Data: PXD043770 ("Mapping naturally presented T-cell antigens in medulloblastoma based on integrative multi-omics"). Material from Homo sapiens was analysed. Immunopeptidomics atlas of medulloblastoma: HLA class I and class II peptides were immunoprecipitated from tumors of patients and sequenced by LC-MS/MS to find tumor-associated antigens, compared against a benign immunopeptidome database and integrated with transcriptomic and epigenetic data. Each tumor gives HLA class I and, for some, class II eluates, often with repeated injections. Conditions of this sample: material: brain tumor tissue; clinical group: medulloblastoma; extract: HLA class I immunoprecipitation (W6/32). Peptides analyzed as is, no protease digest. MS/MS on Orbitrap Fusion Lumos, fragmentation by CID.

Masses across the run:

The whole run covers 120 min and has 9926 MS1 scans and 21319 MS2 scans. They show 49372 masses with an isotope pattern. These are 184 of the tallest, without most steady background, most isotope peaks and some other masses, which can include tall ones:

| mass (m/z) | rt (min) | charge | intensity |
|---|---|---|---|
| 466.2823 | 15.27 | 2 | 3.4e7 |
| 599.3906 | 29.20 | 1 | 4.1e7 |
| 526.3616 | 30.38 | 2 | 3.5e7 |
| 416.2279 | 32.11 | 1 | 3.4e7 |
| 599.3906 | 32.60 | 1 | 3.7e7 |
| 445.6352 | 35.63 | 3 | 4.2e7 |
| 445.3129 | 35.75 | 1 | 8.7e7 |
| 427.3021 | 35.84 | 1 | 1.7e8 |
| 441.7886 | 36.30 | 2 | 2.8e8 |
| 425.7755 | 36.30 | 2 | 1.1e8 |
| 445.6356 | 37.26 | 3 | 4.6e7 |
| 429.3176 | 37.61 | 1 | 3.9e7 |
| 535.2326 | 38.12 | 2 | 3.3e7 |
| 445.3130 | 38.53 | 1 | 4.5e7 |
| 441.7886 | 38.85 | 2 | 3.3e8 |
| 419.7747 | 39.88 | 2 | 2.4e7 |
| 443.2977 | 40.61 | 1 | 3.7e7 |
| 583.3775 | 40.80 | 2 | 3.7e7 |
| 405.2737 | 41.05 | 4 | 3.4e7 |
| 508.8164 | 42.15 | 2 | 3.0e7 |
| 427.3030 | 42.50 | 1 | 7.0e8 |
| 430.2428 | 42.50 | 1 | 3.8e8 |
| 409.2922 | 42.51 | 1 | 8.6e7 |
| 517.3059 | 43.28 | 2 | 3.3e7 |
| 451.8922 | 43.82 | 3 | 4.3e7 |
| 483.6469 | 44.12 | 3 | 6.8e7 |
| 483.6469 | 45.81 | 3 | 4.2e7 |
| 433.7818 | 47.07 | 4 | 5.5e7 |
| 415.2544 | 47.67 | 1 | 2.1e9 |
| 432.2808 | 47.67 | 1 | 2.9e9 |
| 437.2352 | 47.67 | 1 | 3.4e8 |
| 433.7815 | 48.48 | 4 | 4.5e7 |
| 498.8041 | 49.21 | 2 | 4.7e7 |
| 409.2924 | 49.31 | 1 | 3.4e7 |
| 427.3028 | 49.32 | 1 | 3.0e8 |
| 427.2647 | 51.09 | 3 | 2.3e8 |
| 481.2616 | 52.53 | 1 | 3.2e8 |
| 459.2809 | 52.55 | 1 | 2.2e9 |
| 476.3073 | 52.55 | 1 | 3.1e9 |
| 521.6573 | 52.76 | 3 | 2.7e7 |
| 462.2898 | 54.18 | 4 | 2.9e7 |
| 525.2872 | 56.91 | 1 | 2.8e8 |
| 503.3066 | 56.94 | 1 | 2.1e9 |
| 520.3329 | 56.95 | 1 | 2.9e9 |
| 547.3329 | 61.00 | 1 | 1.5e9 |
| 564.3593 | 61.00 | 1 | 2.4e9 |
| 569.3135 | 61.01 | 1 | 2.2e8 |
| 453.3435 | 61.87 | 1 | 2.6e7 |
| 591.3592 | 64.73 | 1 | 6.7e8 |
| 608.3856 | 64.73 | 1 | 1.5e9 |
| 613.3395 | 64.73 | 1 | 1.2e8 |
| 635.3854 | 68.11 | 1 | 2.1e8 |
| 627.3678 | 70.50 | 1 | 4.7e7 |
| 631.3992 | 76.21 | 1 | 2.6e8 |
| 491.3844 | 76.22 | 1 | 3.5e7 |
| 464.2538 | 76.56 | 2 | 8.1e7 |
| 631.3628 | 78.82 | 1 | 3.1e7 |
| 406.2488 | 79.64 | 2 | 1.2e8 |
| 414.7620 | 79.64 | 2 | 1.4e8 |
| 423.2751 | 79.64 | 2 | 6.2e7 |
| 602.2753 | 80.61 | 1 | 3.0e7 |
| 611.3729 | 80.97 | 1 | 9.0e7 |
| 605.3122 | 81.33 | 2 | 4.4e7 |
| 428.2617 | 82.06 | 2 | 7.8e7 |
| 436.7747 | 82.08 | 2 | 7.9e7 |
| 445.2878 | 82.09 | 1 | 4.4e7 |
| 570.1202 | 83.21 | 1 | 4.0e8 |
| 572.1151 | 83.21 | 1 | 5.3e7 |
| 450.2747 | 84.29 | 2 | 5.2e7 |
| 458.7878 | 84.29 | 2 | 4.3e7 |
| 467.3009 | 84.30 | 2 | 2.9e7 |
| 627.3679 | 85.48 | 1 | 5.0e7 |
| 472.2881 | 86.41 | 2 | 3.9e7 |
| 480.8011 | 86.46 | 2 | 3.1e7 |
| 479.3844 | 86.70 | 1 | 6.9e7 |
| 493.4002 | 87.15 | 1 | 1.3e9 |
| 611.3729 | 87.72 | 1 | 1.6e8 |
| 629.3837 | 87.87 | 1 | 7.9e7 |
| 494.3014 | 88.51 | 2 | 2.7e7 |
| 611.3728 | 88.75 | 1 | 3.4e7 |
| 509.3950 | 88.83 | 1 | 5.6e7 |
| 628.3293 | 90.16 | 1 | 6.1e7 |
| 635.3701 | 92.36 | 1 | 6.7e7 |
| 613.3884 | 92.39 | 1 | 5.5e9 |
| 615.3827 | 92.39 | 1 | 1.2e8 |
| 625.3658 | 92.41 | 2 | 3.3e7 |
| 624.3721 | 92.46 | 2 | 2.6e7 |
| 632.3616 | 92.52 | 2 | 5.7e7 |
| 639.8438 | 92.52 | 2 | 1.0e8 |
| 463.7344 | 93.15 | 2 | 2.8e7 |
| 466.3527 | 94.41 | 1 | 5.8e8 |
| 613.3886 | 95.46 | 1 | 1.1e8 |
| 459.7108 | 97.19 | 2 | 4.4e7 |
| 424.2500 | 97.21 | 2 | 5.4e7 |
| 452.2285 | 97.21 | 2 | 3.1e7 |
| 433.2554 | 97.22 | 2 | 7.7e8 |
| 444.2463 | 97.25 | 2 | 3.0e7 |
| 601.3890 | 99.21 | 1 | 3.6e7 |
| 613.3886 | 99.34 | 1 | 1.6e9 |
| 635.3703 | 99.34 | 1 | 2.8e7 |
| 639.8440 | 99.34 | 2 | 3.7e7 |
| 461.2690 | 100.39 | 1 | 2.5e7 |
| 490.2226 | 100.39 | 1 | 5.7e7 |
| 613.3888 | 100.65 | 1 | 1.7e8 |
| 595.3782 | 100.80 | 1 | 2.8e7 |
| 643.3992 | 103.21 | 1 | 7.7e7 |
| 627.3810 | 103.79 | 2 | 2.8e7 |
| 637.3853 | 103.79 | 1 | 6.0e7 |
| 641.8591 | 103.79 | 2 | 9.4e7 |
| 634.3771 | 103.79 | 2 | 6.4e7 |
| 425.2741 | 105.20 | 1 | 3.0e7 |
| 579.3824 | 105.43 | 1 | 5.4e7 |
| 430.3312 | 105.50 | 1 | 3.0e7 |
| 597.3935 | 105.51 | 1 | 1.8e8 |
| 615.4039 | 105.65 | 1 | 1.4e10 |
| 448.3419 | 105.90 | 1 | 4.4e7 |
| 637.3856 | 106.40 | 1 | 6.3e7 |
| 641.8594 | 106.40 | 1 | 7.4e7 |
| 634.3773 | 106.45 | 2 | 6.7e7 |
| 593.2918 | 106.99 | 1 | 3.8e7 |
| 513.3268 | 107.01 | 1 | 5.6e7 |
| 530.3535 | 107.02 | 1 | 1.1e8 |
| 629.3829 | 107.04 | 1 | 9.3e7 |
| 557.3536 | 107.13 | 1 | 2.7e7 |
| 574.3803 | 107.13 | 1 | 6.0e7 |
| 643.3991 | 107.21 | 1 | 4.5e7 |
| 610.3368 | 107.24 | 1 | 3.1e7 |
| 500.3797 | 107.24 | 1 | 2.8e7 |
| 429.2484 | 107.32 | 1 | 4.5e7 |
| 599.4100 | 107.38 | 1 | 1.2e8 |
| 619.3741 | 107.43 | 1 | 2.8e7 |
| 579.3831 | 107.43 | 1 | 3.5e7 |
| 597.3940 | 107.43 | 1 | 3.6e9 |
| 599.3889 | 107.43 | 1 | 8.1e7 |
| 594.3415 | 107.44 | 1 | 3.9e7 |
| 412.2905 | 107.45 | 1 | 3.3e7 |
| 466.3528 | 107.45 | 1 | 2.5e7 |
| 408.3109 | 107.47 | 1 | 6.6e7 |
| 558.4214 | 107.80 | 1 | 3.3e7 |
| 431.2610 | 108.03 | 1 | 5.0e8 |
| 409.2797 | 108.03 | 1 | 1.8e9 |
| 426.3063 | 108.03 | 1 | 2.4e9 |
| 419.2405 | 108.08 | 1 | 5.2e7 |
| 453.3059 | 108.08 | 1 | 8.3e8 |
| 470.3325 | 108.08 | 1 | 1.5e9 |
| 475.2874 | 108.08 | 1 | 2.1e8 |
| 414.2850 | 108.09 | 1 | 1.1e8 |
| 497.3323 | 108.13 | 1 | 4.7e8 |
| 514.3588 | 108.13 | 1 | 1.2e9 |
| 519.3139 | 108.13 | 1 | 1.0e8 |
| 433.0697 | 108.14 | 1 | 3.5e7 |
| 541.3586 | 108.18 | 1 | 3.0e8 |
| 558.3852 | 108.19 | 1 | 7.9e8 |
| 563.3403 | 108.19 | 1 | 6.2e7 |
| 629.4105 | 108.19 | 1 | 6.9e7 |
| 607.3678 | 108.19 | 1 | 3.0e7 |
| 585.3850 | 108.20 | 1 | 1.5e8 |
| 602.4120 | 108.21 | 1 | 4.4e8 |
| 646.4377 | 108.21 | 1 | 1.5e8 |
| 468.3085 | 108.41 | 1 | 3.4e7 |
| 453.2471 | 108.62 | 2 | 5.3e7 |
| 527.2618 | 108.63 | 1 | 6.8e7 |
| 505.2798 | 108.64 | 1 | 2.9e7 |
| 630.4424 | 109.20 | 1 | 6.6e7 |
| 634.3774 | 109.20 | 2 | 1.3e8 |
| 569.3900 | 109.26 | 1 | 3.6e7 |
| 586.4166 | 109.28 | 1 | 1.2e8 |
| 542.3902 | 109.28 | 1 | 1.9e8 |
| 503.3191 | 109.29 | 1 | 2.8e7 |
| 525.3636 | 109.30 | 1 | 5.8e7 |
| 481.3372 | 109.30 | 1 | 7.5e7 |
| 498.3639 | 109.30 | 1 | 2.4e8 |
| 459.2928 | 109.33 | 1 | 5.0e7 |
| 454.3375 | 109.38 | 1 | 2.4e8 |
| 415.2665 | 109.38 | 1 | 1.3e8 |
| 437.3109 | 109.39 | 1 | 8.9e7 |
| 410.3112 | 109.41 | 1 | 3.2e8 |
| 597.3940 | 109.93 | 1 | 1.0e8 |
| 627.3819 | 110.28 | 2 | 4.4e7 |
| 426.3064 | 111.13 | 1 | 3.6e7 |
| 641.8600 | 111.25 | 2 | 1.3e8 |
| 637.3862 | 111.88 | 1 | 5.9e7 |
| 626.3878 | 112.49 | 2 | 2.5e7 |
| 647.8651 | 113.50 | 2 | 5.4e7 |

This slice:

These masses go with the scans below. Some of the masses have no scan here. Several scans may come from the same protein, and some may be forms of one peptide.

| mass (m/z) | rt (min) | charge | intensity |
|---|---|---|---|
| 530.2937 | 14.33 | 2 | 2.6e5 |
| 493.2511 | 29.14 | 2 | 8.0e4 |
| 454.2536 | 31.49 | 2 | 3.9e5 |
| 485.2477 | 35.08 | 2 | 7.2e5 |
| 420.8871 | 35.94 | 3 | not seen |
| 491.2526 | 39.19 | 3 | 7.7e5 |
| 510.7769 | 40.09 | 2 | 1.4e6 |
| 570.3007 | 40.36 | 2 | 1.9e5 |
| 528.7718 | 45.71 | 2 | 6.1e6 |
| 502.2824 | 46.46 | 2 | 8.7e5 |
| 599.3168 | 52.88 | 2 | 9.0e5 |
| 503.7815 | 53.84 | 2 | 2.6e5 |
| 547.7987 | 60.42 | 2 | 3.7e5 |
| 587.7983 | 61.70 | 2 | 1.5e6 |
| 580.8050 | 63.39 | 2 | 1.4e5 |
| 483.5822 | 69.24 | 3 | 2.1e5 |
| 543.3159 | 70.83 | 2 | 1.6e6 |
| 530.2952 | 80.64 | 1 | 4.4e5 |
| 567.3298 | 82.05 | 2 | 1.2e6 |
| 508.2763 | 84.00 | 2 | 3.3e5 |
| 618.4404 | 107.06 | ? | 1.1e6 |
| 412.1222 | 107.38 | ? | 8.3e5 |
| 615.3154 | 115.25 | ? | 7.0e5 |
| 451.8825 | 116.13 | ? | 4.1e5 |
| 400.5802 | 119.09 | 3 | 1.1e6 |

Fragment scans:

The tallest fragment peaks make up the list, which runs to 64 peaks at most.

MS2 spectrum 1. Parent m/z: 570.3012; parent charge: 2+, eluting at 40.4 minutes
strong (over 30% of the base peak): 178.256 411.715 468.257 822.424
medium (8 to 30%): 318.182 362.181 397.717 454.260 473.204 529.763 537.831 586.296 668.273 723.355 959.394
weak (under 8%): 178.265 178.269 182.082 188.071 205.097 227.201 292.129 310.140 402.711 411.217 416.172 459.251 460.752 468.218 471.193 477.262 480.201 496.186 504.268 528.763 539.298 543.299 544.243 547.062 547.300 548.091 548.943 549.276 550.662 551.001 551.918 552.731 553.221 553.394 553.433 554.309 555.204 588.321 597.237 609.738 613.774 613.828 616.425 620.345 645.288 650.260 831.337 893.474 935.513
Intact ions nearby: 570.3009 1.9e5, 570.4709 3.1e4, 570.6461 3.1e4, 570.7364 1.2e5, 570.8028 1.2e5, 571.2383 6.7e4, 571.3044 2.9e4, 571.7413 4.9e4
Rank 1: RSQVDHVIW
Certainty: near certain
Could also be: n/a
Protein: S-adenosylhomocysteine hydrolase-like protein 1 (AHCYL1, O43865) (or a close relative)
Explained peaks: y1 205.097; y2 318.182; b6^2 362.181; b7-18^2 402.711; b7^2 411.715; b8-18^2 459.251; b8^2 468.257; y4 554.309; b5 586.296; b6 723.355; b7 822.424; b8 935.513
Probable co-eluting peptide: YM[Oxidation]GQTAYQY (2+, m/z 570.74): y1 182.082; y2 310.140; y3 473.204; b4 496.186; y4 544.243; b5 597.237; y5 645.288; b6 668.273; b7 831.337; b8 959.394

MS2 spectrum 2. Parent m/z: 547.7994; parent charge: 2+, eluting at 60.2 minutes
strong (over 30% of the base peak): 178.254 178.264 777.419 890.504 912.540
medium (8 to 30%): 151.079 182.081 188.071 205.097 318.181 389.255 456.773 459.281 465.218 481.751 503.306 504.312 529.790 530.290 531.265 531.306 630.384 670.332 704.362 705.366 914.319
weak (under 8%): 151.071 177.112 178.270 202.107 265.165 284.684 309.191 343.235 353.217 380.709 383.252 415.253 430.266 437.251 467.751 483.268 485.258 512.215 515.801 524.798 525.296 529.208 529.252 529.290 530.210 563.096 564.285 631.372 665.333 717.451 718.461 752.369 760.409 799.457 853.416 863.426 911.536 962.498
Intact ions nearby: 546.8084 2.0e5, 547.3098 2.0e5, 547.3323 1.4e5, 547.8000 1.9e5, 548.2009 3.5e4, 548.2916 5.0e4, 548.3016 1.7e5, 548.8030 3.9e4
Rank 1: KLTSTVM[Oxidation]LW
Certainty: near certain
Could also be: n/a
Protein: F-actin-capping protein subunit beta (CAPZB, P47756)
Explained peaks: y1 205.097; y2 318.181; b3 343.235; b4 430.266; y3 465.218; precursor-64^2 515.801; y4 564.285; b6 630.384; y5 665.333; y6 752.369; b7 777.419; y7 853.416; b8 890.504

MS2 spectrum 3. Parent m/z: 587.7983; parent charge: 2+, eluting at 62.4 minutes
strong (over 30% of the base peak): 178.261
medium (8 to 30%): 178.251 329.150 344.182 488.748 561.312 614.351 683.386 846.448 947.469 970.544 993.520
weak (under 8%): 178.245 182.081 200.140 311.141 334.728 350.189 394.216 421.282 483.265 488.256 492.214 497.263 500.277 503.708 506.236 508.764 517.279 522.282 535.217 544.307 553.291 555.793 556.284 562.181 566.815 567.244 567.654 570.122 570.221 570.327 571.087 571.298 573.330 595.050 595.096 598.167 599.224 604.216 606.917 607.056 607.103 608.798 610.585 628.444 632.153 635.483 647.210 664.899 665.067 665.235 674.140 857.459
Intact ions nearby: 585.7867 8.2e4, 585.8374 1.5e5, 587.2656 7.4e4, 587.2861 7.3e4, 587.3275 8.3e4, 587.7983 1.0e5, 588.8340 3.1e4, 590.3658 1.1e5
Rank 1: NLGRELYFY
Certainty: near certain
Could also be: n/a
Protein: Dystrophia myotonica WD repeat-containing protein (DMWD, Q09019)
Explained peaks: y1 182.081; a2 200.140; y2-18 311.141; y2 329.150; b8-18^2 488.256; b8-17^2 488.748; y3 492.214; b8^2 497.263; b6 683.386; b7 846.448; y7 947.469; b8 993.520

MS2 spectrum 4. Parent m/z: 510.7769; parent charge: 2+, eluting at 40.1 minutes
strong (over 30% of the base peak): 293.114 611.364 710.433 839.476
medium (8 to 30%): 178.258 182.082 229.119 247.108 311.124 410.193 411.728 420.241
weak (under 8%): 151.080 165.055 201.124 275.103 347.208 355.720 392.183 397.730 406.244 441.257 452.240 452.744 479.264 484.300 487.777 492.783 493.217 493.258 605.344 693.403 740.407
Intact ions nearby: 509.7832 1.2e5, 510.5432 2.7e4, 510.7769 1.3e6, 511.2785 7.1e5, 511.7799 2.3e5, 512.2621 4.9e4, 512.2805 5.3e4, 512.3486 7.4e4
Rank 1: RIGNAVVEY
Certainty: near certain
Could also be: n/a
Protein: A disintegrin and metalloproteinase with thrombospondin motifs 9 (ADAMTS9, Q9P2N4)
Explained peaks: y1 182.082; int(VE-28) 201.124; int(VE) 229.119; y2-18 293.114; y2 311.124; b7-17^2 347.208; b7^2 355.720; y3-18 392.183; y3 410.193; b8-17^2 411.728; b8^2 420.241; b4 441.257; b6 611.364; b7-17 693.403; b7 710.433; b8 839.476

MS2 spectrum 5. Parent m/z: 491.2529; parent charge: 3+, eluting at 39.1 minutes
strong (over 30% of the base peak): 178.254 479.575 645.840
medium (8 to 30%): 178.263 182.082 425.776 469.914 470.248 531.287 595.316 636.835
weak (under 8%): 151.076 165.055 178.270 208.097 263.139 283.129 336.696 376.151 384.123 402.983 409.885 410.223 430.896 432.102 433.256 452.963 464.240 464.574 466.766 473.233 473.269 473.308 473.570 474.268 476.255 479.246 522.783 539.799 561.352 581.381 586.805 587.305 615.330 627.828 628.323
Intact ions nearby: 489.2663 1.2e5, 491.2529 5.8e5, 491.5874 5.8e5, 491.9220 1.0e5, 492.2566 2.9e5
Rank 1: RLYKEELEQTY
Certainty: near certain
Could also be: n/a
Protein: Lamin-B1 (LMNB1, P20700)
Explained peaks: y1 182.082; y2 283.129; b5-18^2 336.696; b6^2 410.223; b3 433.256; b7^2 466.766; b8^2 531.287; b4 561.352; b9-17^2 586.805; b9-17^2 M+1 587.305; b9^2 595.316; b10-18^2 636.835; b10^2 645.840

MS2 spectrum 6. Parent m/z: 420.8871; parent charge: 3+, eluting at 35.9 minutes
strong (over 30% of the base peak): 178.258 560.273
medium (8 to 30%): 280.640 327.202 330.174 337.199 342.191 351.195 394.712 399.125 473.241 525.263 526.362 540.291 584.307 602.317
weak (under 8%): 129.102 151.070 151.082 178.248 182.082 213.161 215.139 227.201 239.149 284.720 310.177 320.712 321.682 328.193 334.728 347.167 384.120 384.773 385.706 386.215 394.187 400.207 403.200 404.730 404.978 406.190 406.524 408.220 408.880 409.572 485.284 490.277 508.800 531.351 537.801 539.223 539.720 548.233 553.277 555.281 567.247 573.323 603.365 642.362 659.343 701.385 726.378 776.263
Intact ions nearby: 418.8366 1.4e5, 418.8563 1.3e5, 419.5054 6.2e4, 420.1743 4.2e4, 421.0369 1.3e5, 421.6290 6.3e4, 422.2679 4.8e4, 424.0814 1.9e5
Rank 1: KIGDTSVSYKY
Certainty: near certain
Could also be: n/a
Protein: Lamin-B1 (LMNB1, P20700)
Explained peaks: y1 182.082; y4^2 280.640; y2 310.177; y5^2 330.174; b7-18^2 342.191; b7^2 351.195; b8-18^2 385.706; b8^2 394.712; y3 473.241; b10^2 540.291; y4 560.273; b6-18 584.307; b6 602.317; y5 659.343; b7 701.385

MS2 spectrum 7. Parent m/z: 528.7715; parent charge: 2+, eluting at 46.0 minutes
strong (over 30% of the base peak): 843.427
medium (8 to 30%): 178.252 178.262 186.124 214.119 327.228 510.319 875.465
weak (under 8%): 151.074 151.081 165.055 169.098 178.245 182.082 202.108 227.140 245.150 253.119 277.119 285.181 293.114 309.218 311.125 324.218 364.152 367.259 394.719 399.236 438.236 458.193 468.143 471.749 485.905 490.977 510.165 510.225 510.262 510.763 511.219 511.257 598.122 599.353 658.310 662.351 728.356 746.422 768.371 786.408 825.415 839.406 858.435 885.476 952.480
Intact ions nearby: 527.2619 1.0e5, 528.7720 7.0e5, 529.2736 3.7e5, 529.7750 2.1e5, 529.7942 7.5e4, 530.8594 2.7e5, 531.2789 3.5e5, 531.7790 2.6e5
Rank 1: NVGKTVFEY
Certainty: near certain
Could also be: n/a
Protein: Collagen alpha-2(V) chain (COL5A2, P05997)
Explained peaks: y1 182.082; a2 186.124; b2 214.119; int(FE) 277.119; y2-18 293.114; y2 311.125; b4 399.236; b8^2 438.236; y3 458.193; y8^2 471.749; b6 599.353; y5 658.310; b7 746.422; y6 786.408; y7-18 825.415; y7 843.427; b8-17 858.435; b8 875.465

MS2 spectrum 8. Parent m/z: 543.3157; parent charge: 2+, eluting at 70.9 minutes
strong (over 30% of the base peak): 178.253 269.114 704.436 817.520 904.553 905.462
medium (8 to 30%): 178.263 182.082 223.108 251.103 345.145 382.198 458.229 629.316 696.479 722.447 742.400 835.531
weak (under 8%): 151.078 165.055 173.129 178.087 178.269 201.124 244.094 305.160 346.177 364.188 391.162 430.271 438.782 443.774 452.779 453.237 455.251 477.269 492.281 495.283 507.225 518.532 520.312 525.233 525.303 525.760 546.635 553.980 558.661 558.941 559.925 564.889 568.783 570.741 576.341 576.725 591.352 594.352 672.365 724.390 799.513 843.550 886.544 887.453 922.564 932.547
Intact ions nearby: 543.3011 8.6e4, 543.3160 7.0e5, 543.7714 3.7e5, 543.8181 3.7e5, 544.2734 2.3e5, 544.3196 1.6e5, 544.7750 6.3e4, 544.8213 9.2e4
Rank 1: YSLKVLLSY
Certainty: near certain
Could also be: n/a
Protein: Carnitine O-palmitoyltransferase 1, liver isoform (CPT1A, P50416)
Explained peaks: int(SL-28) 173.129; y1 182.082; int(SL) 201.124; a2 223.108; b2 251.103; y2 269.114; b3-18 346.177; b3 364.188; y3 382.198; b8-18^2 443.774; b8^2 452.779; y4-18 477.269; b4 492.281; y4 495.283; y5-18 576.341; b5 591.352; y5 594.352; b6 704.436; y6 722.447; b7-18 799.513; b7 817.520; y7 835.531; b8-18 886.544; b8 904.553; y8 922.564
Probable co-eluting peptide: EVGETLLYY (2+, m/z 543.77): y2 345.145; y3 458.229; b6 629.316; y5 672.365; b7 742.400; b8 905.462

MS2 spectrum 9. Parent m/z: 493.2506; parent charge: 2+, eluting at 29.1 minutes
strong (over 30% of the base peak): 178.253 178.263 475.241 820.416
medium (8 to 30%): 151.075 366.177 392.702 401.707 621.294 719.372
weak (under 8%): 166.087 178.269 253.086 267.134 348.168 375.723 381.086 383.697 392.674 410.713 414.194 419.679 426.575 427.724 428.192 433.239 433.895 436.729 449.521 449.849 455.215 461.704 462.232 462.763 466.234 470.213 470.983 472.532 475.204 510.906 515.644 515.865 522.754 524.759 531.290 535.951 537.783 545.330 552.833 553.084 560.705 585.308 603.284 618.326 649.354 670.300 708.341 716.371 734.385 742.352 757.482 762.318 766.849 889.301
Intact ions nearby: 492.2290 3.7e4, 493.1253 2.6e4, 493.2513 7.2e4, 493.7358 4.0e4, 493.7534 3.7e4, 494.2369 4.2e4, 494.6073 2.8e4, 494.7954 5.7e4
Rank 1: RSVSTSTTF
Certainty: near certain
Could also be: n/a
Protein: DnaJ homolog subfamily B member 2 (DNAJB2, P25686)
Explained peaks: y1 166.087; y2 267.134; b8-18^2 401.707; b8^2 410.713; y4 455.215; b5 531.290; b6 618.326; b7 719.372; b8 820.416

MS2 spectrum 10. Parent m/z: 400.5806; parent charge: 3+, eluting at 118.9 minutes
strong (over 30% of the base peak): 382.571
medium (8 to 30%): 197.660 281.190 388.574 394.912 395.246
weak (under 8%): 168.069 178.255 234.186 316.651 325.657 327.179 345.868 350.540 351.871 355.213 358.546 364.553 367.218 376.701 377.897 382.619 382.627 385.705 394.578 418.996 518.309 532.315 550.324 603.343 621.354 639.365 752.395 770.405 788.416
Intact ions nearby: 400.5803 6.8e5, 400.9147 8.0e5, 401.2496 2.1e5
Rank 1: not identified

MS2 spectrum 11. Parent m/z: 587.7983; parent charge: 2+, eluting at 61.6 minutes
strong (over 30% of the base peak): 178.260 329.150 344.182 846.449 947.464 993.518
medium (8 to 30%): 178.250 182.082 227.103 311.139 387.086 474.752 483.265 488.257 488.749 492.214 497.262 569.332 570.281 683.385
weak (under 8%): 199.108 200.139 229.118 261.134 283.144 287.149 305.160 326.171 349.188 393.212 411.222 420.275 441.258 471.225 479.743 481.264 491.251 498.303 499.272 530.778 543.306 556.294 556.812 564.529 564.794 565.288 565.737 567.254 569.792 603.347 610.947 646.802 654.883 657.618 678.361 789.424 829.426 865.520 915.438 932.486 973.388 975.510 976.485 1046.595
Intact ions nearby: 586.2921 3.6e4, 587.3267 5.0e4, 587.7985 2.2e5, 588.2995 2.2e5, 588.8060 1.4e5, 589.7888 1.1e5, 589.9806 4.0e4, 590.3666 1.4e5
The same precursor as scan 3. The peaks in common include scan 3's b6, b7, b8, b8^2, y1, y2, y3 and y7.
Rank 1: NLGRELYFY
Certainty: near certain
Could also be: n/a
Protein: Dystrophia myotonica WD repeat-containing protein (DMWD, Q09019)
Explained peaks: y1 182.082; a2 200.139; y2-18 311.139; y2 329.150; b4 441.258; b8-18^2 488.257; b8-17^2 488.749; y3 492.214; b8^2 497.262; y8^2 530.778; b6 683.385; b7-17 829.426; b7 846.449; y7 947.464; b8-18 975.510; b8-17 976.485; b8 993.518

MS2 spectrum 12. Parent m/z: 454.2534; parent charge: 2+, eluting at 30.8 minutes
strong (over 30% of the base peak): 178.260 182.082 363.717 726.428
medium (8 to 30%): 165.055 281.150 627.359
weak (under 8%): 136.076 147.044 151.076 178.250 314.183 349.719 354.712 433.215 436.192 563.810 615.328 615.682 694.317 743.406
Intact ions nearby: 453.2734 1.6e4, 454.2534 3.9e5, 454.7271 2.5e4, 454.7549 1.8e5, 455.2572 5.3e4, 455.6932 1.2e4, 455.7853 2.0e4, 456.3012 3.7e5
Rank 1: RNVVSAVY
Certainty: likely
Could also be: n/a
Protein: 1-acyl-sn-glycerol-3-phosphate acyltransferase delta (AGPAT4, Q9NRZ5), if the peptide is right
Explained peaks: imm Y 136.076; y1 182.082; y2 281.150; b6^2 314.183; b7-18^2 354.712; b7^2 363.717; b6 627.359; b7 726.428

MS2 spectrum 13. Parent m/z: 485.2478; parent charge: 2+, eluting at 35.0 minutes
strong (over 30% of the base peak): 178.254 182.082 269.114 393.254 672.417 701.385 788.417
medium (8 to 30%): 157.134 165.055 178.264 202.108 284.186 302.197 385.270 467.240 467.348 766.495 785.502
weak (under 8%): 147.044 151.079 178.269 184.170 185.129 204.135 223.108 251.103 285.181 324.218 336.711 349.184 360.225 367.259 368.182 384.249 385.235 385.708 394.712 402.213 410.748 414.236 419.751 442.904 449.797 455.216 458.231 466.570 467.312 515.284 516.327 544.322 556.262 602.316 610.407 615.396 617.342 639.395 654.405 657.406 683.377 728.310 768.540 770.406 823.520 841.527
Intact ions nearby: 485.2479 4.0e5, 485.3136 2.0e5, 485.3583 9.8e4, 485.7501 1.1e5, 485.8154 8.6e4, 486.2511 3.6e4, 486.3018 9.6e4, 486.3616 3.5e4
Compared with scan 6, this peptide measures about 291.16 Da lighter. Recurring here: that scan's b6, b7, b8^2 and y1. Shifted by that mass: that scan's y4 to 269.114 (y2 here), y5 to 368.182 (y3 here).
Rank 1: KIGDTSVSY
Certainty: near certain
Could also be: n/a
Protein: Lamin-B1 (LMNB1, P20700)
Explained peaks: y1 182.082; y2-18 251.103; y2 269.114; y3 368.182; b8-18^2 385.708; b8^2 394.712; b4 414.236; y4 455.216; b5 515.284; y5 556.262; b6 602.316; b7-18 683.377; b7 701.385; y7 728.310; b8-18 770.406; b8 788.417

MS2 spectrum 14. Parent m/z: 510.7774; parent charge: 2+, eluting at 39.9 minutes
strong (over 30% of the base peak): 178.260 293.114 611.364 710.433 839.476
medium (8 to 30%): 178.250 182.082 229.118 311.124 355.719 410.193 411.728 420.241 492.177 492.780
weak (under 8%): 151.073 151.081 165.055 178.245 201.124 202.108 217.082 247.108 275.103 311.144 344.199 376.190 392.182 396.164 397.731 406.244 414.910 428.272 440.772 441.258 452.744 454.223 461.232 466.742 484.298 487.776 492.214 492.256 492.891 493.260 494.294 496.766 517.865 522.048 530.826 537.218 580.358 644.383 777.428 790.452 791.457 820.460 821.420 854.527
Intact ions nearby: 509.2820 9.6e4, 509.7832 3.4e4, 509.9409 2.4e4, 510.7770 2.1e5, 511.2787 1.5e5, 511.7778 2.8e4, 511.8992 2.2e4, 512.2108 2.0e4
Same precursor as scan 4 and at about the same time. The peaks in common include scan 4's b6, b7, b7^2, b8, b8^2, y1, y2 and y3.
Rank 1: RIGNAVVEY
Certainty: near certain
Could also be: n/a
Protein: A disintegrin and metalloproteinase with thrombospondin motifs 9 (ADAMTS9, Q9P2N4)
Explained peaks: y1 182.082; int(VE-28) 201.124; int(VE) 229.118; y2-18 293.114; y2 311.124; b7^2 355.719; y3-18 392.182; y3 410.193; b8-17^2 411.728; b8^2 420.241; b4 441.258; b6 611.364; b7 710.433; b8 839.476

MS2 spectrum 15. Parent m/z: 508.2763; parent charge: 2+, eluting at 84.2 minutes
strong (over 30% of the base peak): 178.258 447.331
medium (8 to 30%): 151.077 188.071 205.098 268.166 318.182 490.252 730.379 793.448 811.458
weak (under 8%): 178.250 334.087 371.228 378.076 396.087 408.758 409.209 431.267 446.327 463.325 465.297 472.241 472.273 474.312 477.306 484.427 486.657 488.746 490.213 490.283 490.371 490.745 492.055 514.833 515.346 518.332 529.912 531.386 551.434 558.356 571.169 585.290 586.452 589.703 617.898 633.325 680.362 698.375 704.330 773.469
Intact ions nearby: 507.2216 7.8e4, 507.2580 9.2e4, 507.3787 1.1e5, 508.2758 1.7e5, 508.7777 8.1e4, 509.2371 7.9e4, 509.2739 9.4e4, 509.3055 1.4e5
Rank 1: VSVPDSLLW
Certainty: near certain
Could also be: n/a
Protein: BTB/POZ domain-containing protein KCTD12 (KCTD12, Q96CX2)
Explained peaks: y1 205.098; b3-18 268.166; y2 318.182; y3 431.267; b6 585.290; y5 633.325; b7-18 680.362; b7 698.375; y6 730.379; b8-18 793.448; b8 811.458

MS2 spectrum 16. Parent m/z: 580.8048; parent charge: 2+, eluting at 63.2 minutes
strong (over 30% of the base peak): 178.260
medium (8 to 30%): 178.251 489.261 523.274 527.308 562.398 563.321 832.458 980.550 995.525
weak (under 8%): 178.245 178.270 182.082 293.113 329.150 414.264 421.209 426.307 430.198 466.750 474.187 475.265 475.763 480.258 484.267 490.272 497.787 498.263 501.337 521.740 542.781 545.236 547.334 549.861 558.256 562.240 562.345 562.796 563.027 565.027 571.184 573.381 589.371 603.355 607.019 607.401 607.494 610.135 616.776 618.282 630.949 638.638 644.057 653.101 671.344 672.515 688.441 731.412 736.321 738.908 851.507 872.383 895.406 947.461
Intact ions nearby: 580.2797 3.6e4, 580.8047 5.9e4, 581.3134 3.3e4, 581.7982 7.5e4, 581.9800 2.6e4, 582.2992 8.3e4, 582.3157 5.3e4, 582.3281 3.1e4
Rank 1: KM[Oxidation]TILQTYF
Certainty: near certain
Could also be: n/a
Protein: V-type proton ATPase subunit G 1 (ATP6V1G1, O75348)
Explained peaks: y2 329.150; y3 430.198; b8-18^2 489.261; b4 490.272; b8^2 498.263; y4 558.256; b5 603.355; y5 671.344; b6 731.412; b7 832.458; b8 995.525

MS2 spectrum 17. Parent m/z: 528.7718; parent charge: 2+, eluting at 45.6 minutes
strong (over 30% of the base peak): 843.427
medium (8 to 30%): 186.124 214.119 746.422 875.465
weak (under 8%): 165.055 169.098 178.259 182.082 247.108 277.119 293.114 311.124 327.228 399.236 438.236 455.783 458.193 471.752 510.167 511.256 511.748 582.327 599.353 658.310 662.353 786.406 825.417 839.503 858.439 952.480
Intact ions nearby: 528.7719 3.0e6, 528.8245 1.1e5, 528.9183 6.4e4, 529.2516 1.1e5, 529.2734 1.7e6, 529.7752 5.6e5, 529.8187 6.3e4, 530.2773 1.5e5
Same precursor as scan 7 and at about the same time. Recurring here: scan 7's b8^2, y1, y2, y3, y5, y6, y7 and y8^2.
Rank 1: NVGKTVFEY
Certainty: near certain
Could also be: n/a
Protein: Collagen alpha-2(V) chain (COL5A2, P05997)
Explained peaks: y1 182.082; a2 186.124; b2 214.119; int(FE) 277.119; y2-18 293.114; y2 311.124; b4 399.236; b8^2 438.236; y3 458.193; y8^2 471.752; b6-17 582.327; b6 599.353; y5 658.310; b7 746.422; y6 786.406; y7-18 825.417; y7 843.427; b8-17 858.439; b8 875.465

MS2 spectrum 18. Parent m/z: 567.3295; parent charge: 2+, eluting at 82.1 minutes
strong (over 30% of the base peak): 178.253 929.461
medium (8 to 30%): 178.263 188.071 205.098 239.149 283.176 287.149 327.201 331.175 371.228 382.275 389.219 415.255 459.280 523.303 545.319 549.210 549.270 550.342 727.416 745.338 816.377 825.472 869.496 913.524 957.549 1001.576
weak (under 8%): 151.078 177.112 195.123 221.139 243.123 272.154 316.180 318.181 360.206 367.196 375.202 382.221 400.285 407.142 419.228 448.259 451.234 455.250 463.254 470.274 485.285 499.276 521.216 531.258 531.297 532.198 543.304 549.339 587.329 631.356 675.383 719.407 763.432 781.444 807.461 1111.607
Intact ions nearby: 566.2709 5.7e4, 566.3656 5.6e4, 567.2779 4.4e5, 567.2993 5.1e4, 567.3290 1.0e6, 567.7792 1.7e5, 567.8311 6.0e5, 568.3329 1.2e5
Rank 1: unidentified

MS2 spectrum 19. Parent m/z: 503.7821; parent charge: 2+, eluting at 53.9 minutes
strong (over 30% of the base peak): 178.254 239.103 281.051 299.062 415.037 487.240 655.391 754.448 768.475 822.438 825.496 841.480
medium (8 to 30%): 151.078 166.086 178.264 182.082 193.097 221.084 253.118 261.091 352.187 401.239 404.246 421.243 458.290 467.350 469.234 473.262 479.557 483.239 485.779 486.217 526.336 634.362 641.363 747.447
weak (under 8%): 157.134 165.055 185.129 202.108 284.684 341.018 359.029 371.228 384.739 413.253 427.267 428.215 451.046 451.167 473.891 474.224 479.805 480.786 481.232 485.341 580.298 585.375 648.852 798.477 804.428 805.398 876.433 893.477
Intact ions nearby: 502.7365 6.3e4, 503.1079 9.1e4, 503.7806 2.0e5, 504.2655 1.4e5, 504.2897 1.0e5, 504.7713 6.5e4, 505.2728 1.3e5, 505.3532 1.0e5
Rank 1: LANKVDLSF
Certainty: near certain
Could also be: n/a
Protein: Alpha-2-macroglobulin (A2M, P01023) (or a close relative)
Explained peaks: a2 157.134; y1 166.086; b2 185.129; y2 253.118; int(ANKV) 413.253; b8^2 421.243; b4 427.267; y4 481.232; b5 526.336; y5 580.298; b6 641.363; b7 754.448; y7-18 804.428; y7 822.438; b8 841.480; y8 893.477

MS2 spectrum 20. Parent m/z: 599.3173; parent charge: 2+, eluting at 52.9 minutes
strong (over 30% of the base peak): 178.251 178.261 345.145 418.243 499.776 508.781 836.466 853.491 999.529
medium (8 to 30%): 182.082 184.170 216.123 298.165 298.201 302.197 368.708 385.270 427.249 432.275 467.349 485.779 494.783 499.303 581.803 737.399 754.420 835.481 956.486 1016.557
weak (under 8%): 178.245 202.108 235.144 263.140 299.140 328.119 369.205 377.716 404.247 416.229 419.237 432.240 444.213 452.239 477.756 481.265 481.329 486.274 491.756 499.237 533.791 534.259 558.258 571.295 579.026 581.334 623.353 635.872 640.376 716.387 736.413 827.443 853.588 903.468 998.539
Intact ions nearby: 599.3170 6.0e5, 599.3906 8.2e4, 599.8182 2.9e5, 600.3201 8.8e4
Rank 1: QLERINVYY
Certainty: near certain
Could also be: n/a
Protein: Tubulin beta-4B chain (TUBB4B, P68371) (or a close relative)
Explained peaks: y1 182.082; int(VY-28) 235.144; int(VY) 263.140; y2 345.145; b6-18^2 368.708; b6-17^2 369.205; b6^2 377.716; b7-18^2 418.243; b7^2 427.249; y3 444.213; b8-18^2 499.776; b8^2 508.781; y4 558.258; b5-17 623.353; b5 640.376; b6-18 736.413; b6-17 737.399; b6 754.420; y6 827.443; b7-18 835.481; b7-17 836.466; b7 853.491; y7 956.486; b8-18 998.539; b8-17 999.529; b8 1016.557

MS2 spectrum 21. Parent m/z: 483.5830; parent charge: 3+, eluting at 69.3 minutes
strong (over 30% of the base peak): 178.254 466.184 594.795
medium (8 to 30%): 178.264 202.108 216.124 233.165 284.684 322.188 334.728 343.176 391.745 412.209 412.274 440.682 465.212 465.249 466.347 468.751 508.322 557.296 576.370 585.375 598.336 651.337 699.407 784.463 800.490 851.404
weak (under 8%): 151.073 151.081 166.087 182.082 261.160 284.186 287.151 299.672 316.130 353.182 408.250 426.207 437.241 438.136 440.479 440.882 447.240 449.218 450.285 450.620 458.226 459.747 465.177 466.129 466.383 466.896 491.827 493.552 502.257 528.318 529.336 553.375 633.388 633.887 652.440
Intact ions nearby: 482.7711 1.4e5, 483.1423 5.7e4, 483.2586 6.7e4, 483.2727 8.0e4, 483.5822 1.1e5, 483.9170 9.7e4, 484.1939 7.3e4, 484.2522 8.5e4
Rank 1: FLDRDGFLFRY
Certainty: likely
Could also be: FIDRDGFLFRY [long shot]
Protein: BTB/POZ domain-containing protein KCTD12 (KCTD12, Q96CX2) (or a close relative)
Explained peaks for the first candidate: y1 182.082; a2 233.165; b2 261.160; y4^2 299.672; b7^2 426.207; y9^2 594.795; y4 598.336; y10^2 651.337; b7 851.404

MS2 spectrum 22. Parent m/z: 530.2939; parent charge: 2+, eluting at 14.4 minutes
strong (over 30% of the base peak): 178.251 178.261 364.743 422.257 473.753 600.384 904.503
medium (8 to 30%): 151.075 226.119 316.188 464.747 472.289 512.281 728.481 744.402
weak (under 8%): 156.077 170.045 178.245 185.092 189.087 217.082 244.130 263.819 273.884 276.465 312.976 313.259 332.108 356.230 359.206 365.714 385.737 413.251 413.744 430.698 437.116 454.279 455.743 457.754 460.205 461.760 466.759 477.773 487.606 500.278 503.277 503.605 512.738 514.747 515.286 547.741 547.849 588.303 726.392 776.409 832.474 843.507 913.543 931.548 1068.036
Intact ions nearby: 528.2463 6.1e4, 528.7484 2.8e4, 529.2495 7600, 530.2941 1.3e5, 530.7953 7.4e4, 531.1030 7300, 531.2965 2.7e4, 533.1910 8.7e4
Rank 1: SEDKKRPSL
Certainty: near certain
Could also be: n/a
Protein: Transforming growth factor beta-1-induced transcript 1 protein (TGFB1I1, O43294)
Explained peaks: int(PS) 185.092; a2 189.087; b2 217.082; int(DK) 244.130; y3 316.188; b3 332.108; y6-17^2 356.230; y6^2 364.743; y7-18^2 413.251; y7-17^2 413.744; y7^2 422.257; y4-18 454.279; b8-18^2 455.743; b4 460.205; b8^2 464.747; y4 472.289; y8-18^2 477.773; b5 588.303; y5 600.384; b6-18 726.392; y6 728.481; b6 744.402; y7 843.507

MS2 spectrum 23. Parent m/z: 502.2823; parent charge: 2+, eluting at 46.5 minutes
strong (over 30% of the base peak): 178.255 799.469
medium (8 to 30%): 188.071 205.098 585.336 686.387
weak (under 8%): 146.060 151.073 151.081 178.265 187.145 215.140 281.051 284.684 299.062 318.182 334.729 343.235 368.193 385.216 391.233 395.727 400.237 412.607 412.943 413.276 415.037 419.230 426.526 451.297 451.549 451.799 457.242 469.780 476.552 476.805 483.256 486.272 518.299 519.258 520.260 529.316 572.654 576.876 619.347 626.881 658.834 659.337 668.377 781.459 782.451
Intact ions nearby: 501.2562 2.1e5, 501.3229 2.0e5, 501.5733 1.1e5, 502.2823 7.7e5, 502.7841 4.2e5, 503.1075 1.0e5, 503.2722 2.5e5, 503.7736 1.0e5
Rank 1: KAGQTVTIW
Certainty: near certain
Could also be: n/a
Protein: Lamin-B1 (LMNB1, P20700)
Explained peaks: int(TI-28) 187.145; y1 205.098; int(TI) 215.140; y2 318.182; b4-17 368.193; b4 385.216; b8-18^2 391.233; b8^2 400.237; y3 419.230; b5 486.272; y4 518.299; b6 585.336; y5 619.347; b7-18 668.377; b7 686.387; b8-18 781.459; b8-17 782.451; b8 799.469

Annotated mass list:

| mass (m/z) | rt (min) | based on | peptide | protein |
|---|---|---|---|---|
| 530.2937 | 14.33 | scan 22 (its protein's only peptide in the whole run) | SEDKKRPSL | TGFB1I1 (rests on one peptide) |
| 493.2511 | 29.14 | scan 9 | RSVSTSTTF | DNAJB2 |
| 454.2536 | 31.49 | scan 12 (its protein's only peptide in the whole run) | RNVVSAVY (uncertain) | AGPAT4, if the peptide is right (rests on one peptide) |
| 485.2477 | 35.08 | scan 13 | KIGDTSVSY | LMNB1 |
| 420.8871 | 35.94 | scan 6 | KIGDTSVSYKY | LMNB1 |
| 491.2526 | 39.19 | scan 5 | RLYKEELEQTY | LMNB1 |
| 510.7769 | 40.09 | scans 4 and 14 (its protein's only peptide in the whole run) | RIGNAVVEY | ADAMTS9 (rests on one peptide) |
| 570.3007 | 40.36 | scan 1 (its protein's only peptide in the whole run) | RSQVDHVIW | AHCYL1 (or a close relative) (rests on one peptide) |
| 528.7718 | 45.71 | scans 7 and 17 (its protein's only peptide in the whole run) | NVGKTVFEY | COL5A2 (rests on one peptide) |
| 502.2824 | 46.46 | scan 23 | KAGQTVTIW | LMNB1 |
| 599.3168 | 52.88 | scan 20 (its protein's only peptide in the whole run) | QLERINVYY | TUBB4B (or a close relative) (rests on one peptide) |
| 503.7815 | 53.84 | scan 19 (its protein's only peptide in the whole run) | LANKVDLSF | A2M (or a close relative) (rests on one peptide) |
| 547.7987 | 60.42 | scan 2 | KLTSTVM[Oxidation]LW | CAPZB |
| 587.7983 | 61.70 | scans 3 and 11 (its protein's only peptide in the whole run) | NLGRELYFY | DMWD (rests on one peptide) |
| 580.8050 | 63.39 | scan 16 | KM[Oxidation]TILQTYF | ATP6V1G1 |
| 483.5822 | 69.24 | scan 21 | FLDRDGFLFRY (I or L uncertain) | KCTD12 (or a close relative) |
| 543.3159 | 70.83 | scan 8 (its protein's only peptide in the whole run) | YSLKVLLSY | CPT1A (rests on one peptide) |
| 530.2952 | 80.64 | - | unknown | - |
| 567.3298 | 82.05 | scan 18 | unknown | - |
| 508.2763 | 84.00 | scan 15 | VSVPDSLLW | KCTD12 |
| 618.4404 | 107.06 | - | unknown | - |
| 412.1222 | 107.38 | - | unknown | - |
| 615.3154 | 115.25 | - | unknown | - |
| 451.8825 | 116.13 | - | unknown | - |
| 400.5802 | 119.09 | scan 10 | unknown | - |

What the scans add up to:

- Scans 5, 6, 13 and 23: 4 peptides of Lamin-B1 (LMNB1, P20700). These scans cover residues 258-268, 474-484 and 491-499 of its 586 residues.
- Scans 15 and 21: 2 peptides of BTB/POZ domain-containing protein KCTD12 (KCTD12, Q96CX2). These scans cover residues 53-61 and 81-91 of its 325 residues. 1 of the peptides could also come from a close relative.